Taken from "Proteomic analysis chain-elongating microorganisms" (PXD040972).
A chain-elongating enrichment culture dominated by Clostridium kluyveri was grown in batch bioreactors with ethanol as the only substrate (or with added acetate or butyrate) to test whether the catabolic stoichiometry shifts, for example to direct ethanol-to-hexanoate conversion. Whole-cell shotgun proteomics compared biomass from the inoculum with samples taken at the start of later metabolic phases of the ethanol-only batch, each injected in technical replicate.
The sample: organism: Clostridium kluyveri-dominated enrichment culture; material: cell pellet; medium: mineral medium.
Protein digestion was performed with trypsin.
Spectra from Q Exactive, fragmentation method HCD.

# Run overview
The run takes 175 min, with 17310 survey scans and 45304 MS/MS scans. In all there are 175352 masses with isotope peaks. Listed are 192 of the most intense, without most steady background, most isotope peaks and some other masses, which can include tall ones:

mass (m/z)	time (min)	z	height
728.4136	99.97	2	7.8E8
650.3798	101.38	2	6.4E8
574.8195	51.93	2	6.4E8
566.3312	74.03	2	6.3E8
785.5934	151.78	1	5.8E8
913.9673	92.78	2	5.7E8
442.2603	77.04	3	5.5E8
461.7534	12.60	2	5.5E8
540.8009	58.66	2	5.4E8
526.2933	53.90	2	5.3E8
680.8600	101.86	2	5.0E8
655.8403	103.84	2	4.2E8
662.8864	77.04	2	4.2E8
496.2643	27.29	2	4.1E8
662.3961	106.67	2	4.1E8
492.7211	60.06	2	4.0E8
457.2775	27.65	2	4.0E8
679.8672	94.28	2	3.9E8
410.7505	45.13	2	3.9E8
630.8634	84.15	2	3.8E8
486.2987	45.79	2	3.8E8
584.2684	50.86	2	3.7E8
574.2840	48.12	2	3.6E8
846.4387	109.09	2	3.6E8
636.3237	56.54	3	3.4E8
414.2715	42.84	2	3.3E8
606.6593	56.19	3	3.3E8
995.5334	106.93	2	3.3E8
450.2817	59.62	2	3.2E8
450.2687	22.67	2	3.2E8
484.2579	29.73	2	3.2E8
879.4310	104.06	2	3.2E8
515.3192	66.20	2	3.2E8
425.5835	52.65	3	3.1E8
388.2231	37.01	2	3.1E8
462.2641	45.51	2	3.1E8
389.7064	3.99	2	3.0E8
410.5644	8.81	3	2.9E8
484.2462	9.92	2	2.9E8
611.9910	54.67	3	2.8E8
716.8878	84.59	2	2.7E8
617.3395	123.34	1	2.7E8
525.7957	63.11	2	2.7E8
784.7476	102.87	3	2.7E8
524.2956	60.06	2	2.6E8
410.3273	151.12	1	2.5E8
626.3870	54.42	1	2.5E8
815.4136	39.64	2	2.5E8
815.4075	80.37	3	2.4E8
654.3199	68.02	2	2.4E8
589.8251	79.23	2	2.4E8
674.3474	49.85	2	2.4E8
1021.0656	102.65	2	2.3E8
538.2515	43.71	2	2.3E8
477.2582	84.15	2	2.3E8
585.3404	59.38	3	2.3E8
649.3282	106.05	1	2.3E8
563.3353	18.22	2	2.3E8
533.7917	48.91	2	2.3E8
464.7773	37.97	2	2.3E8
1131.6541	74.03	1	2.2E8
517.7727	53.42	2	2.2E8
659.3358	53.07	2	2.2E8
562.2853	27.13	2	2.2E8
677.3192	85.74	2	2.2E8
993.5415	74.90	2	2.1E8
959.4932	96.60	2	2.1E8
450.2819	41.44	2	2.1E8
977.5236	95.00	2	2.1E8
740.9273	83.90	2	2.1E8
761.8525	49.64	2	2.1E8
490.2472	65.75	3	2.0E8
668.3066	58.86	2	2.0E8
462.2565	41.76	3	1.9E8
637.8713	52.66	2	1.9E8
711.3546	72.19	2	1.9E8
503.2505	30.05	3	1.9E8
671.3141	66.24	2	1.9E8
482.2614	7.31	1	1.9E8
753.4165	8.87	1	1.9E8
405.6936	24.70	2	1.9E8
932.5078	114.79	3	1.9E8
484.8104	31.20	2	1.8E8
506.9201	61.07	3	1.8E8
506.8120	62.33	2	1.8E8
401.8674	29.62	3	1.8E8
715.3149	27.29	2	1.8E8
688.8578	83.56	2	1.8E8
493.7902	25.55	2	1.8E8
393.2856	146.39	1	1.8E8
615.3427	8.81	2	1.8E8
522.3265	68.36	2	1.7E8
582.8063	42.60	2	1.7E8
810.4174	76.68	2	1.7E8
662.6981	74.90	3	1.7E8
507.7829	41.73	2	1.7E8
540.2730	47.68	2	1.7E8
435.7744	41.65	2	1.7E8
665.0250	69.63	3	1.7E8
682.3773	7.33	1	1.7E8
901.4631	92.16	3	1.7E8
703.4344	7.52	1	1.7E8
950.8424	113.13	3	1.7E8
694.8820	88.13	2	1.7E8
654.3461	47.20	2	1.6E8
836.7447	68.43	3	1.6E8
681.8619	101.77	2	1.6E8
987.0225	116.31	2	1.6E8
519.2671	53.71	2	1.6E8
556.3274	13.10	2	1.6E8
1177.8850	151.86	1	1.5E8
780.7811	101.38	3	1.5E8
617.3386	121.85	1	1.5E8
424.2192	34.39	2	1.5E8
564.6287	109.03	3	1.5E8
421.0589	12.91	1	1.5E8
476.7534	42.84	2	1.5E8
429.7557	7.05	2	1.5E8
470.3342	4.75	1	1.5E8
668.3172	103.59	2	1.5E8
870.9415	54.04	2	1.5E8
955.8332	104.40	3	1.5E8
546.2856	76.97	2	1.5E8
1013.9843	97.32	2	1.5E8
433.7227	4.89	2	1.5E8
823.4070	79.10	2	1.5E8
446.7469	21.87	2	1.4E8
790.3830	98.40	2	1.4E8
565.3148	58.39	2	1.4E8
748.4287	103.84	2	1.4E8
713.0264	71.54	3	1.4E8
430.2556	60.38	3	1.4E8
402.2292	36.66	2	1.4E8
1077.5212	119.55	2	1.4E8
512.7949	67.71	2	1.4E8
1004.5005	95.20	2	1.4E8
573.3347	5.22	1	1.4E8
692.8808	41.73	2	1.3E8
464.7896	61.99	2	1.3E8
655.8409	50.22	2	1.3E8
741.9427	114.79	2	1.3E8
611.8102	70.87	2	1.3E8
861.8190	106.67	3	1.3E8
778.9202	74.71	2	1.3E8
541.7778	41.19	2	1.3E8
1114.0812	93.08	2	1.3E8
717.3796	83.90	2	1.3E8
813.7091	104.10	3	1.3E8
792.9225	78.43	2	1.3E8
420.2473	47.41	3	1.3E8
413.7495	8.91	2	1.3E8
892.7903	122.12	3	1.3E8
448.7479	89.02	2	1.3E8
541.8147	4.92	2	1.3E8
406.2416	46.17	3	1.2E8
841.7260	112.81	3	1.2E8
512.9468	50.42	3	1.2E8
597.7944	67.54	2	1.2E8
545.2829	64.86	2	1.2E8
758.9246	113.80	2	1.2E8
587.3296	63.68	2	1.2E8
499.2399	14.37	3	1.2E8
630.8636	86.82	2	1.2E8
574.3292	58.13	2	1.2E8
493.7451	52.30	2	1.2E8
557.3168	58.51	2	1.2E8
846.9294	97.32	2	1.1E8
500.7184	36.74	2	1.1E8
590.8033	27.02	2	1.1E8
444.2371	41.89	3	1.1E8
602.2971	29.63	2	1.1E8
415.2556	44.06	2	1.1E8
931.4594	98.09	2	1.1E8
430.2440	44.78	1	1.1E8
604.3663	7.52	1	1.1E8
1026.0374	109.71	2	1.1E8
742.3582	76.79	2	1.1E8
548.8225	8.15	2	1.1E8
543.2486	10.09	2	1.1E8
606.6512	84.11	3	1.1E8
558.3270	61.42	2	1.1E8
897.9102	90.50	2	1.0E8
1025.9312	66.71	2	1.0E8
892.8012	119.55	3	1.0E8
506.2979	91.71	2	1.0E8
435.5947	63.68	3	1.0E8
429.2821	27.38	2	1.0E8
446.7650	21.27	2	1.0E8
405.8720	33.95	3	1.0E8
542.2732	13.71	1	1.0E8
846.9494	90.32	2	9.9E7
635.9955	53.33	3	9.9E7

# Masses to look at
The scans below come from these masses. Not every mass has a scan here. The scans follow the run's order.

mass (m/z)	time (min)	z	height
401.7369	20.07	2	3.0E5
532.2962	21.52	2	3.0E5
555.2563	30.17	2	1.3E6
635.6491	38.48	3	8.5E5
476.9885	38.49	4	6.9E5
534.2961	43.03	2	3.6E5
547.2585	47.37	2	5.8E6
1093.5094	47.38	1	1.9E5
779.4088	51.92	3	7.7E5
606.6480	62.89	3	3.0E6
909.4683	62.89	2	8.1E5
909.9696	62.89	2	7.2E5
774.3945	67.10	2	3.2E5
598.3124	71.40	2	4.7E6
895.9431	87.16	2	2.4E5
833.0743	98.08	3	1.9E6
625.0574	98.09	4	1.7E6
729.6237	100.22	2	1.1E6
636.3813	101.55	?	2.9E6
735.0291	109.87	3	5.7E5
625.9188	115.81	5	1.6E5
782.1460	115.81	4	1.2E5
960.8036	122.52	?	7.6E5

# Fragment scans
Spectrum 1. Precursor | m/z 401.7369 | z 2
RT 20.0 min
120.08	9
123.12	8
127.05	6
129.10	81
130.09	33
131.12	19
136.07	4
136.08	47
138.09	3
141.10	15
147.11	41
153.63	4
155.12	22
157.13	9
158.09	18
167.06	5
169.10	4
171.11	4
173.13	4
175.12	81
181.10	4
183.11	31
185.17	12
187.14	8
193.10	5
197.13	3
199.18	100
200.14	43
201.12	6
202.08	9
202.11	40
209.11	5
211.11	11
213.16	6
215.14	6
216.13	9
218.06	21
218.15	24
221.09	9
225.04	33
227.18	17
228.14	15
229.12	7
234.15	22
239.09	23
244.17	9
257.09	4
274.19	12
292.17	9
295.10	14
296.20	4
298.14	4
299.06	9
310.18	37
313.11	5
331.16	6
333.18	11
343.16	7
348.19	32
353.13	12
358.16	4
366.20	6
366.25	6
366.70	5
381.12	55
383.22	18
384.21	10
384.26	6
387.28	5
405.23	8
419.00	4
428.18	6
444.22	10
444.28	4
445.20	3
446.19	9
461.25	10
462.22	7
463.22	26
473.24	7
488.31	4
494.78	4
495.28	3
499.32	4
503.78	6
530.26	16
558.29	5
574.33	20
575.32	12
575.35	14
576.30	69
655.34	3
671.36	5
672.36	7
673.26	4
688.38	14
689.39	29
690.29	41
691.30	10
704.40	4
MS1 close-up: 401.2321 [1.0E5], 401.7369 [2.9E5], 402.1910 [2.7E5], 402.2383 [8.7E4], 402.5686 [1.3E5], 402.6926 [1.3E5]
Interpreted peaks: 147.11 -> y1+ | 234.15 -> y2+ | 348.19 -> y3+ | 463.22 -> y4+ | 576.30 -> y5+ | 689.39 -> y6+ | 227.18 -> b2+ | 129.10 -> y1-H2O+ | 130.09 -> y1-NH3+ | 216.13 -> y2-H2O+ | 331.16 -> y3-NH3+ | 445.20 -> y4-H2O+ | 446.19 -> y4-NH3+ | 558.29 -> y5-H2O+ | 672.36 -> y6-NH3+ | 199.18 -> a2+ | 343.16 -> int. IDN
First choice: LIIDNSK
Match probability: 95%
Lower-ranked matches: n/a

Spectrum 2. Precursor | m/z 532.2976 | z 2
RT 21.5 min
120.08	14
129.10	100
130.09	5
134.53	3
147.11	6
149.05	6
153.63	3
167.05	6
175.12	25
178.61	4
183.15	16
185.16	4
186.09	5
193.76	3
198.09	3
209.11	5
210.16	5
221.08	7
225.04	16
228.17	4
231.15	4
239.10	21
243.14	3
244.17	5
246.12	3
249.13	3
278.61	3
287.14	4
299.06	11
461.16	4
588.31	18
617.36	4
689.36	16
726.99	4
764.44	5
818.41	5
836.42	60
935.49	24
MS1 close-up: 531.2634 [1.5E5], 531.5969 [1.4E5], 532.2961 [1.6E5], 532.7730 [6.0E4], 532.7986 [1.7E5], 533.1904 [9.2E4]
Interpreted peaks: 175.12 -> y1+ | 588.31 -> y5+ | 689.36 -> y6+ | 836.42 -> y7+ | 935.49 -> y8+ | 228.17 -> b2+ | 818.41 -> y7-H2O+ | 210.16 -> b2-H2O+ | 287.14 -> int. TGQ | 120.08 -> immonium F
First choice: KVFTGQIDR
Match probability: 99%
Lower-ranked matches: n/a

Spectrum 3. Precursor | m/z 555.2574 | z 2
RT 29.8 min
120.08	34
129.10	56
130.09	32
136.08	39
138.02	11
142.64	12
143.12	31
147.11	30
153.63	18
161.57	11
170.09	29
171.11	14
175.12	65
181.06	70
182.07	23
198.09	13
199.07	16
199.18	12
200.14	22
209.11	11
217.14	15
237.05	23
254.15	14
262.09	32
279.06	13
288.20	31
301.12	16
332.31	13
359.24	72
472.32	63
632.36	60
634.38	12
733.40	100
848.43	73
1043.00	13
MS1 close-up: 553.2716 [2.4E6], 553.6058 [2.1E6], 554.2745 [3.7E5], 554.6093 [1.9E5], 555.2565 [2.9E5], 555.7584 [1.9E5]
Interpreted peaks: 175.12 -> y1+ | 288.20 -> y2+ | 359.24 -> y3+ | 472.32 -> y4+ | 632.36 -> y5+ | 733.40 -> y6+ | 848.43 -> y7+ | 262.09 -> b2+ | 198.09 -> b2-CH4SO+
First choice: NM[+15.9949]DTC[+57.0215]IAIR
Match probability: 99%
Lower-ranked matches: n/a

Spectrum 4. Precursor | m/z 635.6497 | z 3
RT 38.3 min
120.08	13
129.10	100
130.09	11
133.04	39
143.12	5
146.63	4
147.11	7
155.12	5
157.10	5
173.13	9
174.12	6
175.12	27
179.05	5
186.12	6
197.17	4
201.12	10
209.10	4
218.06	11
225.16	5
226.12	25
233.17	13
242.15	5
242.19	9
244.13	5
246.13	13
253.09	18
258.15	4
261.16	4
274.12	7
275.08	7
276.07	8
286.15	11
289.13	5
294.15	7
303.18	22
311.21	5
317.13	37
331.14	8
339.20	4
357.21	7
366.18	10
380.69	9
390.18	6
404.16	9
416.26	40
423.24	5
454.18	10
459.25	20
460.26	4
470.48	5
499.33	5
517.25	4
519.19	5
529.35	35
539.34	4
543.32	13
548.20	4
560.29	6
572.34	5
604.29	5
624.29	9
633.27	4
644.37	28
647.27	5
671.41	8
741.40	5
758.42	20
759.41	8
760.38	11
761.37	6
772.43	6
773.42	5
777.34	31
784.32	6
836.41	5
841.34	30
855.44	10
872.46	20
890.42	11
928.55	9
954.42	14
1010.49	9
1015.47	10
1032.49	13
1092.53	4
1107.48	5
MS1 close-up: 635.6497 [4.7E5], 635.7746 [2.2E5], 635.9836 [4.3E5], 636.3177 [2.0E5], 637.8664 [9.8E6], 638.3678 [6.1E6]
Interpreted peaks: 175.12 -> y1+ | 303.18 -> y2+ | 416.26 -> y3+ | 529.35 -> y4+ | 644.37 -> y5+ | 758.42 -> y6+ | 872.46 -> y7+ | 1032.49 -> y8+ | 242.19 -> b2+ | 357.21 -> b3+ | 380.69 -> b6++ | 517.25 -> b8++ | 286.15 -> y2-NH3+ | 741.40 -> y6-NH3+ | 225.16 -> b2-NH3+ | 339.20 -> b3-H2O+ | 855.44 -> b7-H2O+ | 1015.47 -> b8-H2O+ | 404.16 -> int. DKC[+57.0215] | 519.19 -> int. DKC[+57.0215]D | 133.04 -> immonium C(cam)
First choice: LKDKC[+57.0215]DIC[+57.0215]NNDIIQR
Match probability: 99%
Lower-ranked matches: n/a

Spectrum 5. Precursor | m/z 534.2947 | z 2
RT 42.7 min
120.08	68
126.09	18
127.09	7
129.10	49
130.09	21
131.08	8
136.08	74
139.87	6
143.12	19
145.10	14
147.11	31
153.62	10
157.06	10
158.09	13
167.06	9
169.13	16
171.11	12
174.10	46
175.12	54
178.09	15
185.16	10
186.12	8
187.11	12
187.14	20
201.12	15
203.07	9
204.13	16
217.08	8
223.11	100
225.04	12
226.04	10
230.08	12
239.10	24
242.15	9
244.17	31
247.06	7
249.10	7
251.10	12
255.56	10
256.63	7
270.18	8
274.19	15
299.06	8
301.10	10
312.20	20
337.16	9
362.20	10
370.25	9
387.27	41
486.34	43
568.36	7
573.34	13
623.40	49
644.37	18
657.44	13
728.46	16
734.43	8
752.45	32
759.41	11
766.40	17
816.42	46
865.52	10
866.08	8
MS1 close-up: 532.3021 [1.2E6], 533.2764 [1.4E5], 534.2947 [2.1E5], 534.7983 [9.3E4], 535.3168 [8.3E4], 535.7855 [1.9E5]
Interpreted peaks: 175.12 -> y1+ | 274.19 -> y2+ | 387.27 -> y3+ | 486.34 -> y4+ | 623.40 -> y5+ | 312.20 -> y5++ | 752.45 -> y6+ | 865.52 -> y7+ | 203.07 -> b2+ | 158.09 -> y1-NH3+ | 370.25 -> y3-NH3+ | 734.43 -> y6-H2O+
First choice: SDIEHVLVR
Match probability: 99%
Lower-ranked matches: n/a

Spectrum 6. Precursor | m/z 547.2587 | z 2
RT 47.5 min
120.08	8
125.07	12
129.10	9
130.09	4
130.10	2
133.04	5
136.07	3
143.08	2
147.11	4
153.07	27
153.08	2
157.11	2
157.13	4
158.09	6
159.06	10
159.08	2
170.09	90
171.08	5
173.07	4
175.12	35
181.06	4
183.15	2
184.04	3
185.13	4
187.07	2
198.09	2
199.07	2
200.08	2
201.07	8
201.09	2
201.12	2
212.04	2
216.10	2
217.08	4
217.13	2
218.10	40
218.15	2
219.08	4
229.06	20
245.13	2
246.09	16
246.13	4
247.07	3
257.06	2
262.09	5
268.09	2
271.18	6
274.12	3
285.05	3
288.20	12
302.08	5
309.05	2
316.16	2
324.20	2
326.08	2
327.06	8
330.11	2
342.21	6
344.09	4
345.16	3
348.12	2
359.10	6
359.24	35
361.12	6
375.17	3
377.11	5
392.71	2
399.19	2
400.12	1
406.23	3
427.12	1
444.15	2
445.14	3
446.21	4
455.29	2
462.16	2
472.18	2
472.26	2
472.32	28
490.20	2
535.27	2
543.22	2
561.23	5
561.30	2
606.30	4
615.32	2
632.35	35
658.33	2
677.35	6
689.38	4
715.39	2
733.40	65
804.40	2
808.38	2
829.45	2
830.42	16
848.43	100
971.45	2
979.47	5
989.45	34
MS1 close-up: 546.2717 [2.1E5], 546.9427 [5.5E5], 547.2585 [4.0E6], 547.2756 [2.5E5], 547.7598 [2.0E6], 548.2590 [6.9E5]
Relative to scan 3, this peptide measures about 16.00 Da lighter. Shared peaks include scan 3's y1+, y2+, y3+, y4+, y5+, y6+ and y7+. Shifted by that mass: that scan's b2+ to 246.09.
Interpreted peaks: 175.12 -> y1+ | 288.20 -> y2+ | 359.24 -> y3+ | 472.32 -> y4+ | 632.35 -> y5+ | 733.40 -> y6+ | 848.43 -> y7+ | 979.47 -> y8+ | 246.09 -> b2+ | 361.12 -> b3+ | 462.16 -> b4+ | 157.11 -> y1-H2O+ | 158.09 -> y1-NH3+ | 271.18 -> y2-NH3+ | 342.21 -> y3-NH3+ | 455.29 -> y4-NH3+ | 615.32 -> y5-NH3+ | 715.39 -> y6-H2O+ | 830.42 -> y7-H2O+ | 229.06 -> b2-NH3+ | 344.09 -> b3-NH3+ | 444.15 -> b4-H2O+ | 445.14 -> b4-NH3+ | 218.10 -> a2+ | 157.13 -> int. IA-CO | 185.13 -> int. IA | 199.07 -> int. DT-H2O | 217.08 -> int. DT | 219.08 -> int. MD-CO | 246.13 -> int. C[+57.0215]I-CO | 247.07 -> int. MD | 262.09 -> int. TC[+57.0215] | 274.12 -> int. C[+57.0215]I | 330.11 -> int. MDT-H2O | 345.16 -> int. C[+57.0215]IA | 348.12 -> int. MDT | 359.10 -> int. DTC[+57.0215]-H2O | 375.17 -> int. TC[+57.0215]I | 377.11 -> int. DTC[+57.0215] | 446.21 -> int. TC[+57.0215]IA | 133.04 -> immonium C(cam)
First choice: NMDTC[+57.0215]IAIR
Match probability: 99%
Lower-ranked matches: n/a

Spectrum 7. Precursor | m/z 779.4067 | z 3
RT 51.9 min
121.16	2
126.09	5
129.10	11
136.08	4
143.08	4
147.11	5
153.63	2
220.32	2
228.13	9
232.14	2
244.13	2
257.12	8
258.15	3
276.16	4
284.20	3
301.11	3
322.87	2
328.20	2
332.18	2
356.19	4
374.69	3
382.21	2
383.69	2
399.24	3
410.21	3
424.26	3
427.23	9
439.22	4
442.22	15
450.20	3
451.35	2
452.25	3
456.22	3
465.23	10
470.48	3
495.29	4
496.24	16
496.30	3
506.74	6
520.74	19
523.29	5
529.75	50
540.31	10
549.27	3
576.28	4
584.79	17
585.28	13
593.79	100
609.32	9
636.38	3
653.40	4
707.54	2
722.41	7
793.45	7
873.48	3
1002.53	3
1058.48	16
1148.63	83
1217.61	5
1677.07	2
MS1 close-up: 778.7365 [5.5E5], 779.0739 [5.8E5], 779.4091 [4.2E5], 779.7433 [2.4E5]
Interpreted peaks: 147.11 -> y1+ | 276.16 -> y2+ | 439.22 -> y3+ | 496.24 -> y4+ | 609.32 -> y5+ | 722.41 -> y6+ | 793.45 -> y7+ | 1148.63 -> y11+ | 228.13 -> b3+ | 258.15 -> y2-H2O+ | 452.25 -> b5-H2O+ | 523.29 -> b6-H2O+ | 129.10 -> a2+ | 257.12 -> int. AAN | 284.20 -> int. VAL | 356.19 -> int. AANV | 136.08 -> immonium Y
First choice: VGAIEAADSM[+15.9949]VKAANVALIGYEK
Match probability: 90%
Lower-ranked matches: n/a

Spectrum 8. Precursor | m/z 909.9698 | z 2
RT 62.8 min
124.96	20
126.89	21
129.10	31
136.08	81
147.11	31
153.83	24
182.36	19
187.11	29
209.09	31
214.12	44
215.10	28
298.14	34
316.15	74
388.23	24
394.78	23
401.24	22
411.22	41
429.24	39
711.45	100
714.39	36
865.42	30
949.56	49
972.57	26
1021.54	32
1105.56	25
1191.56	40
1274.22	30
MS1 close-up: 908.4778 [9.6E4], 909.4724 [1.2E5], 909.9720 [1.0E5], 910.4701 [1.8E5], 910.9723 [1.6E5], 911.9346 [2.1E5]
Interpreted peaks: 147.11 -> y1+ | 1191.56 -> y10+ | 215.10 -> b2+ | 316.15 -> b3+ | 429.24 -> b4+ | 129.10 -> y1-H2O+ | 298.14 -> b3-H2O+ | 411.22 -> b4-H2O+ | 187.11 -> a2+ | 401.24 -> a4+
First choice: VDTIVVSTQHDEFVTK isolated at M+1
Match probability: 90%
Lower-ranked matches: n/a

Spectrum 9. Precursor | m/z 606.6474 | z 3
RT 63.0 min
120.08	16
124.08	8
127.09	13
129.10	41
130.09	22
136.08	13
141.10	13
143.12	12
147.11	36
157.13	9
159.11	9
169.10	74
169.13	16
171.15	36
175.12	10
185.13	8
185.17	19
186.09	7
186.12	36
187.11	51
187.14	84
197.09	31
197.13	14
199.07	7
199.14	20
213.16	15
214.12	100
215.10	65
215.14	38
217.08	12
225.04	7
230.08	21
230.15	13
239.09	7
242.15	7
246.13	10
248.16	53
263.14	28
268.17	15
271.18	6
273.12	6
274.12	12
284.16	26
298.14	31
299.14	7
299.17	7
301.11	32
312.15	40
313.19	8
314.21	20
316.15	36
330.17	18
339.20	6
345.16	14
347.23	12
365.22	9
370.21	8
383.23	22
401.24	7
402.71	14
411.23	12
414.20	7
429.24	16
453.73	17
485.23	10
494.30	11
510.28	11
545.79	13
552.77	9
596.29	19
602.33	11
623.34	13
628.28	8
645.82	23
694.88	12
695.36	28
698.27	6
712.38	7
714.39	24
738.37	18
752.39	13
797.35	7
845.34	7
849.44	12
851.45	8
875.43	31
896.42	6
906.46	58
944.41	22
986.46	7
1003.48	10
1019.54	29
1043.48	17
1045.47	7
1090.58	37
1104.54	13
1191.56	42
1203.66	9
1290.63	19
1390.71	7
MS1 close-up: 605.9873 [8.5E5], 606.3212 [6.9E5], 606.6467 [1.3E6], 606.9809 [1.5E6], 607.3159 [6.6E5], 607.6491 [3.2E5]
Interpreted peaks: 147.11 -> y1+ | 248.16 -> y2+ | 347.23 -> y3+ | 494.30 -> y4+ | 623.34 -> y5+ | 738.37 -> y6+ | 875.43 -> y7+ | 1003.48 -> y8+ | 1104.54 -> y9+ | 552.77 -> y9++ | 1191.56 -> y10+ | 596.29 -> y10++ | 1290.63 -> y11+ | 645.82 -> y11++ | 695.36 -> y12++ | 215.10 -> b2+ | 316.15 -> b3+ | 429.24 -> b4+ | 129.10 -> y1-H2O+ | 130.09 -> y1-NH3+ | 230.15 -> y2-H2O+ | 986.46 -> y8-NH3+ | 197.09 -> b2-H2O+ | 298.14 -> b3-H2O+ | 411.23 -> b4-H2O+ | 187.11 -> a2+ | 401.24 -> a4+ | 312.15 -> int. DTI-H2O | 314.21 -> int. TIV | 330.17 -> int. DTI | 120.08 -> immonium F
First choice: VDTIVVSTQHDEFVTK
Match probability: 99%
Lower-ranked matches: n/a

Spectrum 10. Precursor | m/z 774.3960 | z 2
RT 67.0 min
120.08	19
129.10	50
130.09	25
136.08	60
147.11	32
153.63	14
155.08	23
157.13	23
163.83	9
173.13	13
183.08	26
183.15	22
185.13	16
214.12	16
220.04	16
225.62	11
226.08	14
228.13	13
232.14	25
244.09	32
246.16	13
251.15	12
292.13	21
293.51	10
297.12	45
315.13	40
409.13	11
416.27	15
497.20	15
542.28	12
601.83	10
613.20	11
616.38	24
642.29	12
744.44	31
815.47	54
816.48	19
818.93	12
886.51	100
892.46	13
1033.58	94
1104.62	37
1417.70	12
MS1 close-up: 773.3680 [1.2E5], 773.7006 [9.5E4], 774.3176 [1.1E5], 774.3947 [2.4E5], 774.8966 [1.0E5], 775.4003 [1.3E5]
Interpreted peaks: 246.16 -> y2+ | 416.27 -> y4+ | 616.38 -> y6+ | 744.44 -> y7+ | 815.47 -> y8+ | 886.51 -> y9+ | 1033.58 -> y10+ | 1104.62 -> y11+ | 315.13 -> b3+ | 183.08 -> b2-H2O+ | 297.12 -> b3-H2O+ | 497.20 -> b5-H2O+ | 157.13 -> int. IA-CO | 185.13 -> int. IA | 226.08 -> int. NE-H2O | 244.09 -> int. NE | 120.08 -> immonium F
First choice: EANEAFAAQSIAVAR
Match probability: 98%
Lower-ranked matches: n/a

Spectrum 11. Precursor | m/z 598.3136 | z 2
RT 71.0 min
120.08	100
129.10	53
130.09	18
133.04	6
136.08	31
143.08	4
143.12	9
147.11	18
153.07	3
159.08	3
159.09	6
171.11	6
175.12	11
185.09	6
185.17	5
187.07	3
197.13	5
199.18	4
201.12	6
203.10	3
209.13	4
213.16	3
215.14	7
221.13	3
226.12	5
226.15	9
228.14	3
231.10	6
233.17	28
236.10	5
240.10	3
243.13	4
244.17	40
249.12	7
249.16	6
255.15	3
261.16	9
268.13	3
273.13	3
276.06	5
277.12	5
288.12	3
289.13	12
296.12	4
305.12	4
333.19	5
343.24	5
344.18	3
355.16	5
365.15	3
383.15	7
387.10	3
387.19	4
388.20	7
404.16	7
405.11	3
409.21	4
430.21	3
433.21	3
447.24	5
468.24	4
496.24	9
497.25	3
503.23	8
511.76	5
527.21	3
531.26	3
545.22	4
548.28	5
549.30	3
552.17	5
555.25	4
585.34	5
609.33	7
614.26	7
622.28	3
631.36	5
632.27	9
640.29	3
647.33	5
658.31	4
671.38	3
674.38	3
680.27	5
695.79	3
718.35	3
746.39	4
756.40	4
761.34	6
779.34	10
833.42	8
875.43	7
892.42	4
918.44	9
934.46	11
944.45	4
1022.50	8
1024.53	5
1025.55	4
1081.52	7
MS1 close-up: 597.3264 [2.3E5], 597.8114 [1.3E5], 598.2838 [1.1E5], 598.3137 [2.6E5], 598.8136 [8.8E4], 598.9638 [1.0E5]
Interpreted peaks: 147.11 -> y1+ | 333.19 -> y2+ | 447.24 -> y3+ | 833.42 -> y7+ | 934.46 -> y8+ | 1081.52 -> y9+ | 261.16 -> b2+ | 647.33 -> b6+ | 129.10 -> y1-H2O+ | 130.09 -> y1-NH3+ | 430.21 -> y3-NH3+ | 531.26 -> y4-NH3+ | 233.17 -> a2+ | 288.12 -> int. TGE | 387.19 -> int. TGEV | 120.08 -> immonium F | 159.09 -> immonium W
First choice: IFTGEVTNWK isolated at M+1
Match probability: 98%
Lower-ranked matches: n/a

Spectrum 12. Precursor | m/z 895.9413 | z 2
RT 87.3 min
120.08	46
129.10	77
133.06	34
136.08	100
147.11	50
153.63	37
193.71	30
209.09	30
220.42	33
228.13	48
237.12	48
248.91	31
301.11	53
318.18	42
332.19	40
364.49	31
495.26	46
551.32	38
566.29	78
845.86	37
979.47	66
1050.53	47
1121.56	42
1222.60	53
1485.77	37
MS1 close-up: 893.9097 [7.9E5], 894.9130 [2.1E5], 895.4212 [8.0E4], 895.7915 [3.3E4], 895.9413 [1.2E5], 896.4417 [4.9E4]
Interpreted peaks: 147.11 -> y1+ | 332.19 -> y3+ | 495.26 -> y4+ | 566.29 -> y5+ | 979.47 -> y9+ | 1050.53 -> y10+ | 1121.56 -> y11+ | 1222.60 -> y12+ | 318.18 -> b3+ | 129.10 -> y1-H2O+ | 228.13 -> int. NI | 301.11 -> int. GEN | 120.08 -> immonium F | 136.08 -> immonium Y
First choice: FGISYTAAGENIAYGQK isolated at M+1
Match probability: 99%
Lower-ranked matches: n/a

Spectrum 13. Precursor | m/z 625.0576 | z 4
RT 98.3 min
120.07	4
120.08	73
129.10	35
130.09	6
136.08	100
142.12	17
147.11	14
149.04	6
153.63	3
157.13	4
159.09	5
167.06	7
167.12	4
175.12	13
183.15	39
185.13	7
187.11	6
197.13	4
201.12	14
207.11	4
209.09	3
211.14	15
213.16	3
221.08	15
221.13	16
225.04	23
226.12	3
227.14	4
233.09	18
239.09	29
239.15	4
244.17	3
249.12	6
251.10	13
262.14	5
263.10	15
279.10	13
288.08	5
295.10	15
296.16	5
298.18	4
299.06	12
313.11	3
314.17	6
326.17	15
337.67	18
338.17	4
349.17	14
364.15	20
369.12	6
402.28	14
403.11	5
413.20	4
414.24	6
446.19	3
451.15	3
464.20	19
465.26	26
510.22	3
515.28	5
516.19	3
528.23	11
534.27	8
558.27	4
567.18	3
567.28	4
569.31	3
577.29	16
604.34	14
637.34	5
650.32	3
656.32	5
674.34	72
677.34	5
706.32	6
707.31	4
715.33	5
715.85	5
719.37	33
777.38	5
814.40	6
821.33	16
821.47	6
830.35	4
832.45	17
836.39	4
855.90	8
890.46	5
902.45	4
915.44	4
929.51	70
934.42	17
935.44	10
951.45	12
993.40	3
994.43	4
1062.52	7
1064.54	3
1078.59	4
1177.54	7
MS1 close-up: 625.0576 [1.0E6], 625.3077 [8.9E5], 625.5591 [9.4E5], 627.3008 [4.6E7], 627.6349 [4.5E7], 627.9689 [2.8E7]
Interpreted peaks: 147.11 -> y1+ | 262.14 -> y2+ | 349.17 -> y3+ | 464.20 -> y4+ | 577.29 -> y5+ | 674.34 -> y6+ | 337.67 -> y6++ | 902.45 -> y8+ | 534.27 -> b4+ | 706.32 -> b6+ | 821.33 -> b7+ | 934.42 -> b8+ | 1062.52 -> b9+ | 567.28 -> b10++ | 855.90 -> b15++ | 129.10 -> y1-H2O+ | 130.09 -> y1-NH3+ | 446.19 -> y4-H2O+ | 656.32 -> y6-H2O+ | 239.15 -> b2-NH3+ | 120.08 -> b2-NH3++ | 558.27 -> b10-H2O++ | 715.85 -> b13-H2O++ | 288.08 -> int. DGD | 326.17 -> int. DLP | 364.15 -> int. TFD | 403.11 -> int. DGDD | 413.20 -> int. PIDS | 414.24 -> int. KADV | 528.23 -> int. PIDSD | 136.08 -> immonium Y
First choice: VRYDGDDLKADVTFDLPIDSDK
Match probability: 99%
Lower-ranked matches: n/a

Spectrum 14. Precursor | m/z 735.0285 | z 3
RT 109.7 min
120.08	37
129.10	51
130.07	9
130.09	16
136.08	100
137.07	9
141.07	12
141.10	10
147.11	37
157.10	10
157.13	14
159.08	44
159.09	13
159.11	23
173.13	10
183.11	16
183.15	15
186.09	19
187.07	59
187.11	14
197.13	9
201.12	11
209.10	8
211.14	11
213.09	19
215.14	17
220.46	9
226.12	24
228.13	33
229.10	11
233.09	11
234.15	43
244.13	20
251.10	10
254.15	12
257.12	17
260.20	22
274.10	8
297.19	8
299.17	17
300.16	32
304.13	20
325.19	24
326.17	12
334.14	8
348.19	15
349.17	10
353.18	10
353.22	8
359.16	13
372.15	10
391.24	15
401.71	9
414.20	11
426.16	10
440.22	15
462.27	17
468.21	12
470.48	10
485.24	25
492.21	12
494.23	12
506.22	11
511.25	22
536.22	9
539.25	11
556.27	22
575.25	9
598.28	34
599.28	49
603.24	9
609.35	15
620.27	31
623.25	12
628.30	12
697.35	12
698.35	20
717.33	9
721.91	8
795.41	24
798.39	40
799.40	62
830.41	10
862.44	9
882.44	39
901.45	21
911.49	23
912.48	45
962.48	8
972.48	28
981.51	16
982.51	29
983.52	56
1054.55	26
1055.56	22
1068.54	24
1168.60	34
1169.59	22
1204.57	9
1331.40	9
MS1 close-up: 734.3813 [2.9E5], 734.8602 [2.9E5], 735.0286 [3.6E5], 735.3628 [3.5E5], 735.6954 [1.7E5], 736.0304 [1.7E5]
Interpreted peaks: 147.11 -> y1+ | 260.20 -> y2+ | 391.24 -> y3+ | 462.27 -> y4+ | 609.35 -> y5+ | 795.41 -> y7+ | 882.44 -> y8+ | 981.51 -> y9+ | 1068.54 -> y10+ | 244.13 -> b2+ | 506.22 -> b4+ | 620.27 -> b5+ | 717.33 -> b6+ | 359.16 -> b6++ | 830.41 -> b7+ | 901.45 -> b8+ | 972.48 -> b9+ | 129.10 -> y1-H2O+ | 130.09 -> y1-NH3+ | 226.12 -> b2-H2O+ | 603.24 -> b5-NH3+ | 1204.57 -> b11-H2O+ | 274.10 -> int. SGE | 325.19 -> int. NPI | 353.22 -> int. PIAA | 440.22 -> int. DNPI | 120.08 -> immonium F | 136.08 -> immonium Y
First choice: DKFDNPIAAYSVSGEFAMIK
Match probability: 99%
Lower-ranked matches: n/a

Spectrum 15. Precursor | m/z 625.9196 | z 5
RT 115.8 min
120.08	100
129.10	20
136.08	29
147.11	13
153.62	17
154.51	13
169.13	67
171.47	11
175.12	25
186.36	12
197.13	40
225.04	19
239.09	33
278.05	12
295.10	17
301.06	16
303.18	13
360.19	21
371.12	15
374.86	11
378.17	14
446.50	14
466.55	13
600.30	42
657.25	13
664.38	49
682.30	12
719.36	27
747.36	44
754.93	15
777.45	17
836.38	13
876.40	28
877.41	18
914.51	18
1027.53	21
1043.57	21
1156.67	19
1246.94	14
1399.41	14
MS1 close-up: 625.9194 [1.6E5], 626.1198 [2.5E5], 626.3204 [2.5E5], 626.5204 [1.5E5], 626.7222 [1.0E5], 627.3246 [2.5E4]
Interpreted peaks: 175.12 -> y1+ | 664.38 -> y6+ | 777.45 -> y7+ | 914.51 -> y8+ | 1043.57 -> y9+ | 1156.67 -> y10+ | 1027.53 -> y18++ | 600.30 -> b5+ | 747.36 -> b6+ | 876.40 -> b7+ | 719.36 -> a6+ | 169.13 -> int. PV-CO | 197.13 -> int. PV | 120.08 -> immonium F
First choice: MTRPNFEPVMNTAELHTIEHLGATFLR
Match probability: 90%
Lower-ranked matches: n/a

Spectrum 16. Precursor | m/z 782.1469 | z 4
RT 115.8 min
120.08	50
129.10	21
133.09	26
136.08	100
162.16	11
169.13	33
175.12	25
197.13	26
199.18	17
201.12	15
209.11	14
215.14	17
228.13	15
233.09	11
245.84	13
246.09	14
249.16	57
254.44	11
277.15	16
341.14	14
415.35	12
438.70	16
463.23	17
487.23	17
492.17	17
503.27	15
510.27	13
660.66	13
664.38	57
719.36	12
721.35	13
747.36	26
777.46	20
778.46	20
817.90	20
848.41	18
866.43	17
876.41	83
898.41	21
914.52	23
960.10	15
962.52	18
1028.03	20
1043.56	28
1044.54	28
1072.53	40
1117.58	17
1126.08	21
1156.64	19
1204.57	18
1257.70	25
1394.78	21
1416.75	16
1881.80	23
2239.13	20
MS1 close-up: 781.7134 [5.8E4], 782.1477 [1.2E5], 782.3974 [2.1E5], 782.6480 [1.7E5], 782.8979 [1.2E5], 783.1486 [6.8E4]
Same neutral mass as scan 15, in a different charge state and at about the same time. The peaks in common include scan 15's b6+, b7+, y1+, y6+, y7+, y8+ and y9+.
Interpreted peaks: 175.12 -> y1+ | 664.38 -> y6+ | 777.46 -> y7+ | 914.52 -> y8+ | 1043.56 -> y9+ | 1156.64 -> y10+ | 1257.70 -> y11+ | 233.09 -> b2+ | 747.36 -> b6+ | 876.41 -> b7+ | 438.70 -> b7++ | 487.23 -> b8++ | 1072.53 -> b9+ | 848.41 -> a7+ | 120.08 -> immonium F
First choice: MTRPNFEPVMNTAELHTIEHLGATFLR
Match probability: 99%
Lower-ranked matches: n/a

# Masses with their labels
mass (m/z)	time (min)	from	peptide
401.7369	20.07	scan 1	LIIDNSK
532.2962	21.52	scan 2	KVFTGQIDR
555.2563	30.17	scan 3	NM[+15.9949]DTC[+57.0215]IAIR
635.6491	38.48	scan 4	LKDKC[+57.0215]DIC[+57.0215]NNDIIQR
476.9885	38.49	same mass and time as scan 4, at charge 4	LKDKC[+57.0215]DIC[+57.0215]NNDIIQR
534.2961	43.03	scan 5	SDIEHVLVR
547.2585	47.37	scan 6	NMDTC[+57.0215]IAIR
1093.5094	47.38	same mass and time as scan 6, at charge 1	NMDTC[+57.0215]IAIR
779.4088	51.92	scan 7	VGAIEAADSM[+15.9949]VKAANVALIGYEK
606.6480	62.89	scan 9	VDTIVVSTQHDEFVTK
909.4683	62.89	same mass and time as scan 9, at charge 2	VDTIVVSTQHDEFVTK
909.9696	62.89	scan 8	VDTIVVSTQHDEFVTK isolated at M+1
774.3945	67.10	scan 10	EANEAFAAQSIAVAR
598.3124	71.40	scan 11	IFTGEVTNWK isolated at M+1
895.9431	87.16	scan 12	FGISYTAAGENIAYGQK isolated at M+1
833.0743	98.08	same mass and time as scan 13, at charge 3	VRYDGDDLKADVTFDLPIDSDK
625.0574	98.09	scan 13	VRYDGDDLKADVTFDLPIDSDK
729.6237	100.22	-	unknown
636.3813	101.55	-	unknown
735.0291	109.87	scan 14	DKFDNPIAAYSVSGEFAMIK
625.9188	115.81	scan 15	MTRPNFEPVMNTAELHTIEHLGATFLR
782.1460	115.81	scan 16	MTRPNFEPVMNTAELHTIEHLGATFLR
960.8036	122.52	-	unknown